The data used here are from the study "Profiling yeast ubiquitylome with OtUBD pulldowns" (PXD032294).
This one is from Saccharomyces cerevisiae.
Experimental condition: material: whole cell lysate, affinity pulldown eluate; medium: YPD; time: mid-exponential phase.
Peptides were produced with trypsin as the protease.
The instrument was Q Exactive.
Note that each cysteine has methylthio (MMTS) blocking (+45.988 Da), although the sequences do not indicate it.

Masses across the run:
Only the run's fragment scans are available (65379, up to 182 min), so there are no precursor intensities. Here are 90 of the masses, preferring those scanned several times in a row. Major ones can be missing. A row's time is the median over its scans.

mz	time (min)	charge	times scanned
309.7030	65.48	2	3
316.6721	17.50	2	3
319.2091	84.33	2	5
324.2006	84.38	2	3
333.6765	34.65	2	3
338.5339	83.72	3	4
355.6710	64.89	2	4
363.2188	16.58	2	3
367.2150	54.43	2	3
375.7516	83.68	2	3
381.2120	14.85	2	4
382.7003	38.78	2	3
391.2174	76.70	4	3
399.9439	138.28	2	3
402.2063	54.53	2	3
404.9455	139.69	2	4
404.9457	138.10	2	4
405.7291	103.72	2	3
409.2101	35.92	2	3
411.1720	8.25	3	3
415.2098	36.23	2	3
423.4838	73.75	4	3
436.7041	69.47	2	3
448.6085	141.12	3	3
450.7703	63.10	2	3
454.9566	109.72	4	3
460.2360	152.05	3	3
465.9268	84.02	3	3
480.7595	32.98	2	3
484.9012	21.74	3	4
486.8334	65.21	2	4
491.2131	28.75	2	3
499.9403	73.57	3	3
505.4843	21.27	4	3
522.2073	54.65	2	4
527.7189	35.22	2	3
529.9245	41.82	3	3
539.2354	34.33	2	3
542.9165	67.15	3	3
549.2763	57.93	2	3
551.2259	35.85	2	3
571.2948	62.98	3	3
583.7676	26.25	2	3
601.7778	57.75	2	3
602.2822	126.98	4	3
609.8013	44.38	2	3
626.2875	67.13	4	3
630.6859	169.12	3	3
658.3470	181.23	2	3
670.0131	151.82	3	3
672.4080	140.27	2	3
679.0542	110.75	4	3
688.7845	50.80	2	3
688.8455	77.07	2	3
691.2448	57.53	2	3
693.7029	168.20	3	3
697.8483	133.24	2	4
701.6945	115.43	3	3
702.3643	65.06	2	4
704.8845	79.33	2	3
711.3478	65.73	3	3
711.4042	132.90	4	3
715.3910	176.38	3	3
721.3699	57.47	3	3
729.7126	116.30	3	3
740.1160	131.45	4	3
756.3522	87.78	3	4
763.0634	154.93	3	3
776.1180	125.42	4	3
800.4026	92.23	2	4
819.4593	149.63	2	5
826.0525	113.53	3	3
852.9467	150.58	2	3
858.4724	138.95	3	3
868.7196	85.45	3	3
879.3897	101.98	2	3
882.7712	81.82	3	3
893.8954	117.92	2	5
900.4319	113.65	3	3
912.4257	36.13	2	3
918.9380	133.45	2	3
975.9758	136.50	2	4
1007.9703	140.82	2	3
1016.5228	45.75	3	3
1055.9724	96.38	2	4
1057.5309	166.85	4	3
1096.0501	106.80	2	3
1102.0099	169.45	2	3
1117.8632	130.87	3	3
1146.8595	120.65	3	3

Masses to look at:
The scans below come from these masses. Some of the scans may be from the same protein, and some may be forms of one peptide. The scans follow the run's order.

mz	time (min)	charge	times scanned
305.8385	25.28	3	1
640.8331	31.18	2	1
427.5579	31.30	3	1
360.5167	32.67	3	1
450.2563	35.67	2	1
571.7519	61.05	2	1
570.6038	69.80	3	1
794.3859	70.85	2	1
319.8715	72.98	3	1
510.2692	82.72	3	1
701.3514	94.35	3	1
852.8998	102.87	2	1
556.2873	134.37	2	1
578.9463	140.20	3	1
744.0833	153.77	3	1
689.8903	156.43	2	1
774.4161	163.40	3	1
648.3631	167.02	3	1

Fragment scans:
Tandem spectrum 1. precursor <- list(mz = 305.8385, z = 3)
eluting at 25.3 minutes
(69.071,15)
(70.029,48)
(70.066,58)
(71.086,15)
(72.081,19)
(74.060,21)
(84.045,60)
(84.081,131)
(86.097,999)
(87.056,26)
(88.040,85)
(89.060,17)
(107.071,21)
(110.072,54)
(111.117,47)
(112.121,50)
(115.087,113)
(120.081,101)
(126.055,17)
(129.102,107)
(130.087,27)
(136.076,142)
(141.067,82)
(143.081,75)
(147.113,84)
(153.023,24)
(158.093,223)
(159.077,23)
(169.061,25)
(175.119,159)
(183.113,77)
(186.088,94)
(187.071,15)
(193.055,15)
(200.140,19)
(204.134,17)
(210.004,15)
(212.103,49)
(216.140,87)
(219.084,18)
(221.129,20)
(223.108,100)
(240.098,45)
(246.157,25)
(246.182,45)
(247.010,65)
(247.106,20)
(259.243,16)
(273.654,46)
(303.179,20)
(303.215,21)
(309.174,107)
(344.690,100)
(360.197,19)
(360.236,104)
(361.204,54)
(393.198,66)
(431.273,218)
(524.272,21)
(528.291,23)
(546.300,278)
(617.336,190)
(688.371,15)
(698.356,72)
Top hit: LNAADAGKR
Probability: 99%
From: Sterol O-acyltransferase 2 (ARE2, P53629)
Peak assignments: 86.097 is imm(L/I) | 546.300 is y5 | 158.093 is y1-17 | 431.273 is y4 | 617.336 is y6 | 175.119 is y1 | 84.081 is imm(K-17) | 115.087 is internal-AA-28 | 309.174 is y6^2 | 360.236 is y3 | 344.690 is y7^2 | 186.088 is internal-NA | 216.140 is y4^2 | 88.040 is imm(D) | 143.081 is internal-AA | 393.198 is y8-17^2 | 273.654 is y5^2 | 87.056 is imm(N) | 528.291 is y5-18 | 159.077 is internal-AD-28 | 303.215 is y2 | 200.140 is a2 | 688.371 is y7 | 187.071 is internal-AD

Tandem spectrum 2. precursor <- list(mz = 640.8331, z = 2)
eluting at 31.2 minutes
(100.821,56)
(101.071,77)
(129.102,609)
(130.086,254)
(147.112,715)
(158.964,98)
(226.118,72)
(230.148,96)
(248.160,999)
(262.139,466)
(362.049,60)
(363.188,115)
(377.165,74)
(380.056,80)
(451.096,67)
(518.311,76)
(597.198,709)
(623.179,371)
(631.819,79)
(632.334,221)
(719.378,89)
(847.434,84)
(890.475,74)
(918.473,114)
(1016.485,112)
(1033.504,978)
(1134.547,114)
Top hit: RVYVNSQADTK
Probability: 99%
From: Imidazole glycerol phosphate synthase hisHF (HIS7, P33734)
Peak assignments: 248.160 is y2 | 1033.504 is b9 | 147.112 is y1 | 129.102 is y1-18 | 130.086 is y1-17 | 363.188 is y3 | 1134.547 is b10 | 918.473 is b8 | 1016.485 is b9-17 | 230.148 is y2-18 | 719.378 is b6 | 847.434 is b7 | 631.819 is precursor-18^2 | 101.071 is imm(Q) | 518.311 is b4 | 890.475 is a8

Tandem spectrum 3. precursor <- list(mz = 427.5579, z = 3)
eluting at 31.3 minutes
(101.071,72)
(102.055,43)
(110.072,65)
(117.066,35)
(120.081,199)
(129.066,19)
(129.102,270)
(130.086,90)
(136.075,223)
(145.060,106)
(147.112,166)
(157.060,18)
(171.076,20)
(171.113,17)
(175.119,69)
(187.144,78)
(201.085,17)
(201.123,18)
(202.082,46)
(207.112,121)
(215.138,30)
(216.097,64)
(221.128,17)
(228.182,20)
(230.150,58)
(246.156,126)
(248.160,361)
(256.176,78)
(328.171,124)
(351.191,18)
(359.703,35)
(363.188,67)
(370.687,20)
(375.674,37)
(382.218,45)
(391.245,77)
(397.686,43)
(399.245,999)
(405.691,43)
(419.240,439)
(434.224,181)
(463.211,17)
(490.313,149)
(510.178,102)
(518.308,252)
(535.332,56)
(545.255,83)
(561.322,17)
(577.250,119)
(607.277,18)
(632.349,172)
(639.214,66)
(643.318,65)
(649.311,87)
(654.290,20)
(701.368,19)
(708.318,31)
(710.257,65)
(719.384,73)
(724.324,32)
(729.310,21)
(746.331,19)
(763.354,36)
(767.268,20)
The same neutral mass as scan 2, at another charge and at about the same time. Shared peaks include that scan's b4, b6, y1, y2 and y3.
Top hit: RVYVNSQADTK
Probability: 99%
From: Imidazole glycerol phosphate synthase hisHF (HIS7, P33734)
Peak assignments: 419.240 is b3 | 248.160 is y2 | 129.102 is y1-18 | 518.308 is b4 | 136.075 is imm(Y) | 120.081 is b2-17^2 | 434.224 is y4 | 632.349 is b5 | 147.112 is y1 | 490.313 is a4 | 130.086 is y1-17 | 649.311 is y6 | 545.255 is y5-17 | 256.176 is b2 | 391.245 is a3 | 719.384 is b6 | 101.071 is imm(Q) | 363.188 is y3 | 216.097 is internal-SQ | 230.150 is y2-18 | 202.082 is internal-NS | 763.354 is y7 | 228.182 is a2 | 701.368 is b6-18 | 746.331 is y7-17 | 351.191 is b6-18^2

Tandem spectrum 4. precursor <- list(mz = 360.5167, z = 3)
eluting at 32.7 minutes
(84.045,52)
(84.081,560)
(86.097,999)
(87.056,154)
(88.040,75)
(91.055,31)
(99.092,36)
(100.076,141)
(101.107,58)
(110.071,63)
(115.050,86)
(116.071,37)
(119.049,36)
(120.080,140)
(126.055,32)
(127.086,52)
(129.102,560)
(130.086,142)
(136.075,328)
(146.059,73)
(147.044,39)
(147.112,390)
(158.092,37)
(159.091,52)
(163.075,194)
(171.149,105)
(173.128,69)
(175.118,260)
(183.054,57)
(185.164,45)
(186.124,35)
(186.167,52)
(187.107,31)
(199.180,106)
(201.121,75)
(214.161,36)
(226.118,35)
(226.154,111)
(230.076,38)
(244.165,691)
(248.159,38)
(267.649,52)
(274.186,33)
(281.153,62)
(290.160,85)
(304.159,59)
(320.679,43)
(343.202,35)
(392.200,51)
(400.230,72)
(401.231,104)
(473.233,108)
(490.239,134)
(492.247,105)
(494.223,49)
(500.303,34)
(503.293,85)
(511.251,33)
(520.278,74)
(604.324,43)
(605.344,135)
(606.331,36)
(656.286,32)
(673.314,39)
Top hit: YKDSINDPK
Probability: 95%
From: Sterol O-acyltransferase 2 (ARE2, P53629)
Peak assignments: 86.097 is imm(L/I) | 244.165 is y2 | 129.102 is y1-18 | 84.081 is imm(K-17) | 147.112 is y1 | 136.075 is imm(Y) | 87.056 is imm(N) | 130.086 is y1-17 | 226.154 is y2-18 | 473.233 is y4 | 88.040 is imm(D) | 304.159 is b5^2 | 101.107 is imm(K) | 494.223 is b4

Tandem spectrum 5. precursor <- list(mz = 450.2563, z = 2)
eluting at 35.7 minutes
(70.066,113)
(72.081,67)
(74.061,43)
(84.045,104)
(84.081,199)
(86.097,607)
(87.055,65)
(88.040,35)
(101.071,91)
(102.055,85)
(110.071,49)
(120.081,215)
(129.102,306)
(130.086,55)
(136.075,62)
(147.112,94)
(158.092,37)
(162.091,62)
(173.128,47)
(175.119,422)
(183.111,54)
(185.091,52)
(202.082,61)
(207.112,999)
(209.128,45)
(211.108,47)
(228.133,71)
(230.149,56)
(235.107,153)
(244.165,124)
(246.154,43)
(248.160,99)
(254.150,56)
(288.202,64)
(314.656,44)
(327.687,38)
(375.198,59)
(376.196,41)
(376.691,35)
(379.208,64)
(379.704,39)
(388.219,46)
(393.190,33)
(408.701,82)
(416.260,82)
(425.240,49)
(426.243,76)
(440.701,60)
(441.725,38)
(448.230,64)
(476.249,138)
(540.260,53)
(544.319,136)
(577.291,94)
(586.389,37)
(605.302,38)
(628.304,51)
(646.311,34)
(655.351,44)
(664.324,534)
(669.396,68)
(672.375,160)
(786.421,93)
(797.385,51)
Top hit: LNQQQLR
Probability: 99%
From: Chromatin-remodeling ATPase INO80 (INO80, P53115)
Peak assignments: 86.097 is imm(L/I) | 175.119 is y1 | 672.375 is y5 | 544.319 is y4 | 84.045 is imm(Q-17) | 786.421 is y6 | 101.071 is imm(Q) | 416.260 is y3 | 228.133 is b2 | 87.055 is imm(N) | 288.202 is y2 | 211.108 is b2-17 | 655.351 is y5-17 | 158.092 is y1-17

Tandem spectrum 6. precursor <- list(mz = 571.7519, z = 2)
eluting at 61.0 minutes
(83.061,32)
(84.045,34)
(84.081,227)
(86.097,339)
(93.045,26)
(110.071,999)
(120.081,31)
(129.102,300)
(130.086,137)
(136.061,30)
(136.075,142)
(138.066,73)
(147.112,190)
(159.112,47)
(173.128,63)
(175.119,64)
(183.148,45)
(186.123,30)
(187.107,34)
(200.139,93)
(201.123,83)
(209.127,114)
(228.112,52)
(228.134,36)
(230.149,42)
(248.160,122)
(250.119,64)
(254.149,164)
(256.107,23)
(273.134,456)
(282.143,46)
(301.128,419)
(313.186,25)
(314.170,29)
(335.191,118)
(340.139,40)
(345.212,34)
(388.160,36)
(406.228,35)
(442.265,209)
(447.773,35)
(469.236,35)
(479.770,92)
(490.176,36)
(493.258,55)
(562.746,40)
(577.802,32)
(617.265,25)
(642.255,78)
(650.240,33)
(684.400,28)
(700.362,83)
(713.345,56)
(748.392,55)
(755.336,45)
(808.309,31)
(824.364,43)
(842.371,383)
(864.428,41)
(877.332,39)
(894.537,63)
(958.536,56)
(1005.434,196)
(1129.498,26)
Top hit: HYSLCSASTK
Probability: 99%
From: Flavohemoprotein (YHB1, P39676)
Peak assignments: 110.071 is imm(H) | 273.134 is a2 | 301.128 is b2 | 842.371 is y8 | 86.097 is imm(L/I) | 129.102 is y1-18 | 84.081 is imm(K-17) | 1005.434 is y9 | 147.112 is y1 | 136.075 is imm(Y) | 130.086 is y1-17 | 248.160 is y2 | 335.191 is y3 | 201.123 is internal-SL | 642.255 is y6 | 173.128 is internal-SL-28 | 493.258 is y5 | 755.336 is y7 | 824.364 is y8-18 | 230.149 is y2-18 | 562.746 is precursor-18^2 | 877.332 is b8-18 | 388.160 is b3 | 406.228 is y4 | 650.240 is b5 | 808.309 is b7

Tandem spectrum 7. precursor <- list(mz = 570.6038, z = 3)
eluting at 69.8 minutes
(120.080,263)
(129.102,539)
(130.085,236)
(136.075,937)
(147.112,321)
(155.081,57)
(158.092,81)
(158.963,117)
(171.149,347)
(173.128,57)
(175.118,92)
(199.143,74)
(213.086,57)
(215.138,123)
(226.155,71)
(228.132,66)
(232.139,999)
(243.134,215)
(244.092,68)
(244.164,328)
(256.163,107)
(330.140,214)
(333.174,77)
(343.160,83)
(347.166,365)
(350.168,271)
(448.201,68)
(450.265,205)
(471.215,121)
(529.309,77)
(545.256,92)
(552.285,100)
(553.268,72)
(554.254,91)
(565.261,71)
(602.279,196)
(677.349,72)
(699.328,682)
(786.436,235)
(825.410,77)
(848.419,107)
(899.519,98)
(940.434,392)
Top hit: NKVFETEYPGPN(deam)GEK
Probability: 98%
From: Imidazole glycerol phosphate synthase hisHF (HIS7, P33734)
Peak assignments: 136.075 is imm(Y) | 699.328 is y7 | 129.102 is y1-18 | 147.112 is y1 | 350.168 is y7^2 | 120.080 is imm(F) | 130.085 is y1-17 | 602.279 is y6 | 848.419 is b7 | 545.256 is y5 | 333.174 is y3 | 448.201 is y4

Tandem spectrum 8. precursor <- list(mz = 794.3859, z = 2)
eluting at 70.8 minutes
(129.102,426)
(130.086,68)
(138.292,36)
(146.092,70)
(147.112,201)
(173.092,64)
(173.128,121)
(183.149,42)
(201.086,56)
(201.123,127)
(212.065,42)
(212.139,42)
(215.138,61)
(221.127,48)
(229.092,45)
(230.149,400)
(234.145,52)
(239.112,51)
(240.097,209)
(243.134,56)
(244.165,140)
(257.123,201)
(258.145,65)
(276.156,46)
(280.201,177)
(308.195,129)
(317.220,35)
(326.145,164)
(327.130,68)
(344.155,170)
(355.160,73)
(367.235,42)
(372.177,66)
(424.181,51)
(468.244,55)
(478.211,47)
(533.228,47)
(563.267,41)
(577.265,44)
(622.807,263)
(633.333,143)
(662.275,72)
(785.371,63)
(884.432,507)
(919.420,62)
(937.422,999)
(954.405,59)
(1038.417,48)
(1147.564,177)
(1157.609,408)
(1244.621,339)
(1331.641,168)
Top hit: QQSPPIPNYSAEEK
Probability: 99%
From: Imidazole glycerol phosphate synthase hisHF (HIS7, P33734)
Peak assignments: 937.422 is y8 | 129.102 is y1-18 | 1244.621 is y11 | 622.807 is y11^2 | 240.097 is b2-17 | 147.112 is y1 | 257.123 is b2 | 1147.564 is y10 | 344.155 is b3 | 1331.641 is y12 | 326.145 is b3-18 | 633.333 is b6-18 | 308.195 is internal-PPI | 662.275 is internal-PNYSAE | 327.130 is b3-17 | 130.086 is y1-17 | 258.145 is y2-18 | 173.092 is internal-AE-28 | 785.371 is precursor-18^2 | 919.420 is y8-18 | 201.086 is internal-AE | 239.112 is b2-18 | 424.181 is b4-17 | 276.156 is y2 | 563.267 is y5

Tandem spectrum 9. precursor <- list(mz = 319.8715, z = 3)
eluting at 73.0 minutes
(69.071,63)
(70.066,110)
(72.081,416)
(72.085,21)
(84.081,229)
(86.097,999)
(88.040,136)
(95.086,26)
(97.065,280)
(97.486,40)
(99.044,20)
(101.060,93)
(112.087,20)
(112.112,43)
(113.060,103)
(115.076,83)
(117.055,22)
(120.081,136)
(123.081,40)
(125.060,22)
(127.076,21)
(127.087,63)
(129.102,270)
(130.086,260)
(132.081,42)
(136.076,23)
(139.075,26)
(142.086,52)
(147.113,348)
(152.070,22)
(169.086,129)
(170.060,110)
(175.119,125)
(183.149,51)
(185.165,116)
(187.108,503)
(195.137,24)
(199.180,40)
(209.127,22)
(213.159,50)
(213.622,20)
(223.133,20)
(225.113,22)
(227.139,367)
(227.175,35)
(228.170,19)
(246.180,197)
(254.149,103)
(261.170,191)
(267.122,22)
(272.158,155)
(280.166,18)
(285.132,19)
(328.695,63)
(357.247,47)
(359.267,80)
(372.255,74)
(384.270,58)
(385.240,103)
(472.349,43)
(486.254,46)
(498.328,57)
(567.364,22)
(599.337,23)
Top hit: KLDELLVK
Probability: 95%
From: Chromatin-remodeling ATPase INO80 (INO80, P53115)
Peak assignments: 86.097 is imm(L/I) | 72.081 is imm(V) | 147.113 is y1 | 129.102 is y1-18 | 130.086 is y1-17 | 84.081 is imm(K-17) | 246.180 is y2 | 88.040 is imm(D) | 359.267 is y3 | 486.254 is b4 | 472.349 is y4 | 599.337 is b5 | 228.170 is y2-18

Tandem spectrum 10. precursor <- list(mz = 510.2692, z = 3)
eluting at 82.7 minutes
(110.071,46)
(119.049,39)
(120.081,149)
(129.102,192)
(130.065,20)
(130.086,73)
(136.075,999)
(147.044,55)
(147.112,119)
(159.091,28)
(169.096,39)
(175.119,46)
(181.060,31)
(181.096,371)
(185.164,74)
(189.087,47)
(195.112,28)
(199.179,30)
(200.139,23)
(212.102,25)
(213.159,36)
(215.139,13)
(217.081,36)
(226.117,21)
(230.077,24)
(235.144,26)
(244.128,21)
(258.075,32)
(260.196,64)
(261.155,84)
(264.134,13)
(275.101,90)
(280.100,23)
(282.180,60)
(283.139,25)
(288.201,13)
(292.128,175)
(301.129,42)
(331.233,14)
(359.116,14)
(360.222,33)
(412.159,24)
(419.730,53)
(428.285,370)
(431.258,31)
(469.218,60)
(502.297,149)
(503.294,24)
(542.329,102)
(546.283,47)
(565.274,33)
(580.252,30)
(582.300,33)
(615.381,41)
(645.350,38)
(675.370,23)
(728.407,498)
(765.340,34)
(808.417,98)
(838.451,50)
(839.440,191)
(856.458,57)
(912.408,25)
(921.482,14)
Top hit: AKYGSEEFIAAVNK picked at isotope +2
Probability: 99%
From: Imidazole glycerol phosphate synthase hisHF (HIS7, P33734)
Peak assignments: 136.075 is imm(Y) | 129.102 is y1-18 | 502.297 is y5 | 120.081 is imm(F) | 147.112 is y1 | 261.155 is y2 | 130.086 is y1-17 | 615.381 is y6 | 765.340 is b7 | 360.222 is y3 | 431.258 is y4 | 912.408 is b8 | 200.139 is b2 | 244.128 is y2-17

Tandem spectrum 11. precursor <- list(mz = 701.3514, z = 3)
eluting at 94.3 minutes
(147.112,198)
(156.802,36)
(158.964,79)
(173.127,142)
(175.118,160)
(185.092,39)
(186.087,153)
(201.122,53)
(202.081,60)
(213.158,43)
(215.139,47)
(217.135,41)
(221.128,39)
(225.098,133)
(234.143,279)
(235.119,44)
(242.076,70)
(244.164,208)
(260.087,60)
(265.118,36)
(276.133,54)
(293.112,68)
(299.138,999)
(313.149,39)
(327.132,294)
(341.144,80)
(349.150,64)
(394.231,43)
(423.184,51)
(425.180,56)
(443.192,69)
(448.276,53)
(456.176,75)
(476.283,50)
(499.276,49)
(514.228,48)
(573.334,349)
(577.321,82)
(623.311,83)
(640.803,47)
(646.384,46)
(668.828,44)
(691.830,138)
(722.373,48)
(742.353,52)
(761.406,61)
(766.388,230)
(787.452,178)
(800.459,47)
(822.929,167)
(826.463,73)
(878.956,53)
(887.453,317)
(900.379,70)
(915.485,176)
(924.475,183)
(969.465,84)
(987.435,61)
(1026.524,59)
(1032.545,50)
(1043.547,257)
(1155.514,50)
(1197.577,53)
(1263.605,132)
Top hit: YYELGNRGDGTSPIETISK picked at isotope +2
Probability: 99%
From: Imidazole glycerol phosphate synthase hisHF (HIS7, P33734)
Peak assignments: 299.138 is a2 | 887.453 is y17^2 | 327.132 is b2 | 234.143 is y2 | 766.388 is y15^2 | 147.112 is y1 | 787.452 is y7 | 822.929 is y16^2 | 173.127 is internal-IS-28 | 577.321 is y5 | 456.176 is b3 | 293.112 is internal-YE | 201.122 is internal-IS | 448.276 is y4 | 1032.545 is y10 | 215.139 is internal-TI | 394.231 is y7^2 | 185.092 is internal-SP | 265.118 is internal-YE-28

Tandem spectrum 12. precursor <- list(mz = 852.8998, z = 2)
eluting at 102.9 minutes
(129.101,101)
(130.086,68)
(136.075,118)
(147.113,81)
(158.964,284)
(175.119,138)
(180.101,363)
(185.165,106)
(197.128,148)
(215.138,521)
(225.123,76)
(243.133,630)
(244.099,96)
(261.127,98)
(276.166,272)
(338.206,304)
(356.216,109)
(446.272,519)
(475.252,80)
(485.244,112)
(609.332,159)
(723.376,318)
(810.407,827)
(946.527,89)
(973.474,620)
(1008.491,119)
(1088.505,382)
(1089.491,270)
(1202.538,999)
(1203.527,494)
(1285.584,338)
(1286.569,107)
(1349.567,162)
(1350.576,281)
Top hit: ELLM(ox)NDYSNYGLTR
Probability: 99%
From: Imidazole glycerol phosphate synthase hisHF (HIS7, P33734)
Peak assignments: 1202.538 is y10 | 810.407 is y7 | 243.133 is b2 | 973.474 is y8 | 215.138 is a2 | 446.272 is y4 | 1088.505 is y9 | 1285.584 is y11-64 | 723.376 is y6 | 338.206 is b3-18 | 276.166 is y2 | 1349.567 is y11 | 609.332 is y5 | 175.119 is y1 | 136.075 is imm(Y) | 485.244 is b4-18 | 356.216 is b3 | 261.127 is internal-LM(ox) | 225.123 is b2-18

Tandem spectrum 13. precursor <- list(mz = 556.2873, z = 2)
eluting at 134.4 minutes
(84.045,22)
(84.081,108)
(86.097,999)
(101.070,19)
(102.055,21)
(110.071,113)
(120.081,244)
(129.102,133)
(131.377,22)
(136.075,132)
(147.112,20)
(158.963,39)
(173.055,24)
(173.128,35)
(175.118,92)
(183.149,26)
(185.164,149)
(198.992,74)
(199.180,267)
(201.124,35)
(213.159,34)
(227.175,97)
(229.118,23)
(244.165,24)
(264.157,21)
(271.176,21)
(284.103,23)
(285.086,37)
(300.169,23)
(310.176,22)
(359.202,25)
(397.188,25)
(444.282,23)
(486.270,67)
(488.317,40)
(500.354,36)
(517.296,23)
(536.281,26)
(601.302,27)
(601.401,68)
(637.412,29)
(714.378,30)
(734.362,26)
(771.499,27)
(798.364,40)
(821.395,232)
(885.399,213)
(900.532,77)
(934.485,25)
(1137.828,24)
Top hit: ILSCLTM(ox)LR
Probability: 98%
From: Protein SDA1 (SDA1, P53313)
Peak assignments: 86.097 is imm(L/I) | 199.180 is a2 | 821.395 is y7-64 | 885.399 is y7 | 227.175 is b2 | 175.118 is y1 | 798.364 is y6 | 173.128 is internal-LS-28 | 201.124 is internal-LS | 734.362 is y6-64 | 536.281 is y4 | 934.485 is y8-64 | 271.176 is y2-17

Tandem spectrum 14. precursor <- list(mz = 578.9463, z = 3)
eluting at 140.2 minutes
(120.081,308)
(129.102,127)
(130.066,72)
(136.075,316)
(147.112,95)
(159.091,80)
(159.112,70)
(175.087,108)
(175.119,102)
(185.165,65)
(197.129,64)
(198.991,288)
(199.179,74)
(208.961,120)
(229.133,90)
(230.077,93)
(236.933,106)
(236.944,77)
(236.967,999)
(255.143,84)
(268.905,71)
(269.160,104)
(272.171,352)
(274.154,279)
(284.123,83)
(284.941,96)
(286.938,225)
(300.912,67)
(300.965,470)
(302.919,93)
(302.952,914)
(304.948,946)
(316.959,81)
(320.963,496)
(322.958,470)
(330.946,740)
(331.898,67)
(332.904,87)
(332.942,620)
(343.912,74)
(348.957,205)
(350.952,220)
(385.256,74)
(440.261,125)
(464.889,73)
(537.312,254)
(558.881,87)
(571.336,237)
Top hit: unassigned

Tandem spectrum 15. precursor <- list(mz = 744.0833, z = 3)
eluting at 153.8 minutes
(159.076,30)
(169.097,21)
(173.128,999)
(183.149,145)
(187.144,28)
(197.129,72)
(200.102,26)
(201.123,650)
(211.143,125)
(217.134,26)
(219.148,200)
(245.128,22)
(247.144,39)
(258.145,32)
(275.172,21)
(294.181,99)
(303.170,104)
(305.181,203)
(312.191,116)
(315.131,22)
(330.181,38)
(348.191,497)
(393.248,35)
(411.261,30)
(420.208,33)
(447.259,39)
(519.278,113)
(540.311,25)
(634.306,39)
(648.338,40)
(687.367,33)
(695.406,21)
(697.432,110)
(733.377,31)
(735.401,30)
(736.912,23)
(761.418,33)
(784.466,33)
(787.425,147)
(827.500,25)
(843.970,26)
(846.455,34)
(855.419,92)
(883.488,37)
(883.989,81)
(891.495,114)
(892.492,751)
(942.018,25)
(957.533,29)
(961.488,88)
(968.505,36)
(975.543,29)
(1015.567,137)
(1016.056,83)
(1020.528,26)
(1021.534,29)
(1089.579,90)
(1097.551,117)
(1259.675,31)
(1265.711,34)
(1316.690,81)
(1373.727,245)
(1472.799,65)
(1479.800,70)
Top hit: TVFVPLTVGGGIKDIVDVDGTK
Probability: 99%
From: Imidazole glycerol phosphate synthase hisHF (HIS7, P33734)
Peak assignments: 173.128 is a2 | 892.492 is y18^2 | 201.123 is b2 | 348.191 is b3 | 1373.727 is y14 | 305.181 is y3 | 219.148 is internal-VF-28 | 787.425 is y16^2 | 183.149 is internal-PL-28 | 1015.567 is y20^2 | 211.143 is internal-PL | 312.191 is internal-PLT | 519.278 is y5 | 294.181 is internal-PLT-18 | 1089.579 is y10 | 961.488 is y9 | 1316.690 is y13 | 883.989 is y18-17^2 | 197.129 is internal-VP | 1472.799 is y15 | 447.259 is b4 | 634.306 is y6 | 247.144 is internal-VF | 330.181 is b3-18 | 883.488 is y18-18^2 | 846.455 is y8 | 420.208 is y4 | 687.367 is y14^2 | 258.145 is internal-TVG | 733.377 is y7 | 1259.675 is y12 | 159.076 is internal-GT | 411.261 is internal-VPLT | 843.970 is y17^2 | 942.018 is y19^2 | 736.912 is y15^2

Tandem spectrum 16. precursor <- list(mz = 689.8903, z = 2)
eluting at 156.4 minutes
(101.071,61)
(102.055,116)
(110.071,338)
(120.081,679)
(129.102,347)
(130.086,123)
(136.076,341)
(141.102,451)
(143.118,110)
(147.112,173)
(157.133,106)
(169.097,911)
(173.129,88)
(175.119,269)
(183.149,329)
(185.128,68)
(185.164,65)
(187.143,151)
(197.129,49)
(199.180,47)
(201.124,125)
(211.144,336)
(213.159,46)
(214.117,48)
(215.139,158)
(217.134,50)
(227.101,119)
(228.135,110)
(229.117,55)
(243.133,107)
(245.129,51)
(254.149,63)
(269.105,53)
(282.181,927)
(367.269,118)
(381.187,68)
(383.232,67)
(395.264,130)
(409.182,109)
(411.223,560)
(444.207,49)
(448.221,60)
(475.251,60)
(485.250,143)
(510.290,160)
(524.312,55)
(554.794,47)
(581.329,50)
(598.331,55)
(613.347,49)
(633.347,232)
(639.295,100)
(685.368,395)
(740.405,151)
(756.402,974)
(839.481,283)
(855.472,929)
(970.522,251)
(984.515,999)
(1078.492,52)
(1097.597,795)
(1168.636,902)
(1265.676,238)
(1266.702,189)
Top hit: IPALEVASLYFR
Probability: 99%
From: Imidazole glycerol phosphate synthase hisHF (HIS7, P33734)
Peak assignments: 984.515 is y8 | 756.402 is y6 | 855.472 is y7 | 282.181 is b3 | 169.097 is internal-PA | 1168.636 is y10 | 1097.597 is y9 | 120.081 is imm(F) | 411.223 is internal-PALE | 141.102 is internal-PA-28 | 685.368 is y5 | 136.076 is imm(Y) | 211.144 is b2 | 183.149 is a2 | 175.119 is y1 | 1265.676 is y11 | 633.347 is y11^2 | 510.290 is internal-PALEV | 215.139 is internal-LE-28 | 485.250 is y3 | 395.264 is b4 | 201.124 is internal-SL | 367.269 is a4 | 102.055 is imm(E) | 243.133 is internal-LE | 157.133 is internal-AL-28 | 173.129 is internal-SL-28 | 185.128 is internal-AL | 524.312 is b5 | 598.331 is y4 | 229.117 is internal-EV | 581.329 is internal-PALEVA

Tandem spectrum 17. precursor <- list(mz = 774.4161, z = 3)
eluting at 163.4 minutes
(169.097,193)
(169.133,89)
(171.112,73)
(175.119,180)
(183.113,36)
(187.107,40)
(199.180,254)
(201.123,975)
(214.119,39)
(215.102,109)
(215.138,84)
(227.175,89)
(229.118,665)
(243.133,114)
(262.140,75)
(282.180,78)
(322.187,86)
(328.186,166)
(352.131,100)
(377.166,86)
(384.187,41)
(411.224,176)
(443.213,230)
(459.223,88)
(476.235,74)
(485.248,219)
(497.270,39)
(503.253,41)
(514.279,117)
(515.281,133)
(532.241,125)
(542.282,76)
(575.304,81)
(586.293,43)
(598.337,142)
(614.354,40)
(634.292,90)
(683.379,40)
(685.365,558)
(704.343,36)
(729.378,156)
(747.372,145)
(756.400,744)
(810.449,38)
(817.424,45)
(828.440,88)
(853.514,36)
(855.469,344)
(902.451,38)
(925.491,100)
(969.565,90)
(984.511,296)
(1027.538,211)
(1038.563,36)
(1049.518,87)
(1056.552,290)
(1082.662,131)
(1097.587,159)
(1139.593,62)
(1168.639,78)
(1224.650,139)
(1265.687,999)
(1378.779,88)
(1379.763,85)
Compared with scan 16, this peptide measures about 942.46 Da heavier. Shared peaks include scan 16's y4, y5, y6, y7, y8, y9, y10 and y11. Moved by the same mass: scan 16's b3 to 1224.650 (b12 here).
Top hit: DIVDVDGTKIPALEVASLYFR
Probability: 99%
From: Imidazole glycerol phosphate synthase hisHF (HIS7, P33734)
Peak assignments: 1265.687 is y11 | 201.123 is a2 | 756.400 is y6 | 229.118 is b2 | 685.365 is y5 | 855.469 is y7 | 984.511 is y8 | 1056.552 is b10 | 443.213 is b4 | 485.248 is y3 | 169.097 is internal-PA | 175.119 is y1 | 411.224 is internal-PALE | 328.186 is b3 | 1097.587 is y9 | 598.337 is y4 | 1224.650 is b12 | 243.133 is y3^2 | 215.102 is internal-VD | 1378.779 is y12 | 322.187 is y2 | 282.180 is internal-IPA | 1168.639 is y10 | 542.282 is b5 | 171.112 is internal-VA | 187.107 is internal-VD-28

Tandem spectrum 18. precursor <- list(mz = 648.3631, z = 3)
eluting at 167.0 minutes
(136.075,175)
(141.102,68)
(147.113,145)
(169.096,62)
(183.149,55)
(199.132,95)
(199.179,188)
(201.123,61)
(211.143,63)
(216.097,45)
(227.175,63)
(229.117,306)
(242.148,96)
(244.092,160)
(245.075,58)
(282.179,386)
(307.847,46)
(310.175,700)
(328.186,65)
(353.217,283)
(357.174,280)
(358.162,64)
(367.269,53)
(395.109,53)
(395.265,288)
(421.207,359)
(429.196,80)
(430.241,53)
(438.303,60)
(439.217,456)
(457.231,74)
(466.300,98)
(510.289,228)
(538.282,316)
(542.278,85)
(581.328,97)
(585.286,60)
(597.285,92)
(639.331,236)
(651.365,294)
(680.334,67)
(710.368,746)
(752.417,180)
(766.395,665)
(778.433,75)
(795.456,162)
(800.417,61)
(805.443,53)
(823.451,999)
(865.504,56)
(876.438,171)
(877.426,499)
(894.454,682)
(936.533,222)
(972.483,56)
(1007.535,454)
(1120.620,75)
Top hit: APLAIDEILLQDLVEYK
Probability: 99%
From: Protein SDA1 (SDA1, P53313)
Peak assignments: 823.451 is b8 | 710.368 is b7 | 310.175 is y2 | 894.454 is y7 | 766.395 is y6 | 877.426 is y7-17 | 439.217 is y3 | 1007.535 is y8 | 282.179 is b3 | 421.207 is y3-18 | 538.282 is y4 | 229.117 is internal-ID | 651.365 is y5 | 395.265 is internal-PLAI | 353.217 is b4 | 357.174 is internal-LQD | 639.331 is internal-PLAIDE | 510.289 is internal-PLAID | 936.533 is b9 | 199.179 is internal-IL-28 | 136.075 is imm(Y) | 876.438 is y7-18 | 795.456 is a8 | 244.092 is internal-QD | 147.113 is y1 | 466.300 is b5 | 581.328 is b6 | 242.148 is internal-LQ | 429.196 is internal-AIDE | 1120.620 is y9 | 141.102 is a2 | 328.186 is internal-DLV | 358.162 is internal-IDE | 211.143 is internal-PL | 227.175 is internal-IL | 169.096 is b2 | 201.123 is internal-ID-28 | 438.303 is a5 | 245.075 is internal-DE | 183.149 is internal-PL-28 | 805.443 is b8-18 | 216.097 is internal-QD-28

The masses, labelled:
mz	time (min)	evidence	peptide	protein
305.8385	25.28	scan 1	LNAADAGKR	ARE2
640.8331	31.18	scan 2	RVYVNSQADTK	HIS7
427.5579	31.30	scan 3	RVYVNSQADTK	HIS7
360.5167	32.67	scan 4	YKDSINDPK	ARE2
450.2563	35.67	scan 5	LNQQQLR	INO80
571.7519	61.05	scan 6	HYSLCSASTK	YHB1
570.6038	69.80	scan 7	NKVFETEYPGPN(deam)GEK	HIS7
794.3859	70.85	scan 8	QQSPPIPNYSAEEK	HIS7
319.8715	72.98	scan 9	KLDELLVK	INO80
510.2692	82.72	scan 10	AKYGSEEFIAAVNK picked at isotope +2	HIS7
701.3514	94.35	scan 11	YYELGNRGDGTSPIETISK picked at isotope +2	HIS7
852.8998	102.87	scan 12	ELLM(ox)NDYSNYGLTR	HIS7
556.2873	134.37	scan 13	ILSCLTM(ox)LR	SDA1
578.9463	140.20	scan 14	no label	-
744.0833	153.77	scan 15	TVFVPLTVGGGIKDIVDVDGTK	HIS7
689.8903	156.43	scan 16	IPALEVASLYFR	HIS7
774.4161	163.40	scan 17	DIVDVDGTKIPALEVASLYFR	HIS7
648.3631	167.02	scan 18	APLAIDEILLQDLVEYK	SDA1

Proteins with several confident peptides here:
- Scans 1 and 4: 2 peptides of Sterol O-acyltransferase 2 (ARE2, P53629). These scans cover residues 19-27 and 364-372 of its 642 residues.
- Scans 2, 3, 7, 8, 10, 11, 12, 15, 16 and 17: 9 peptides of Imidazole glycerol phosphate synthase hisHF (HIS7, P33734). These scans cover residues 171-184, 211-238, 322-355, 374-392 and 407-432 of its 552 residues.
- Scans 5 and 9: 2 peptides of Chromatin-remodeling ATPase INO80 (INO80, P53115). These scans cover residues 916-922 and 1303-1310 of its 1489 residues.
- Scans 13 and 18: 2 peptides of Protein SDA1 (SDA1, P53313). These scans cover residues 131-139 and 455-471 of its 767 residues.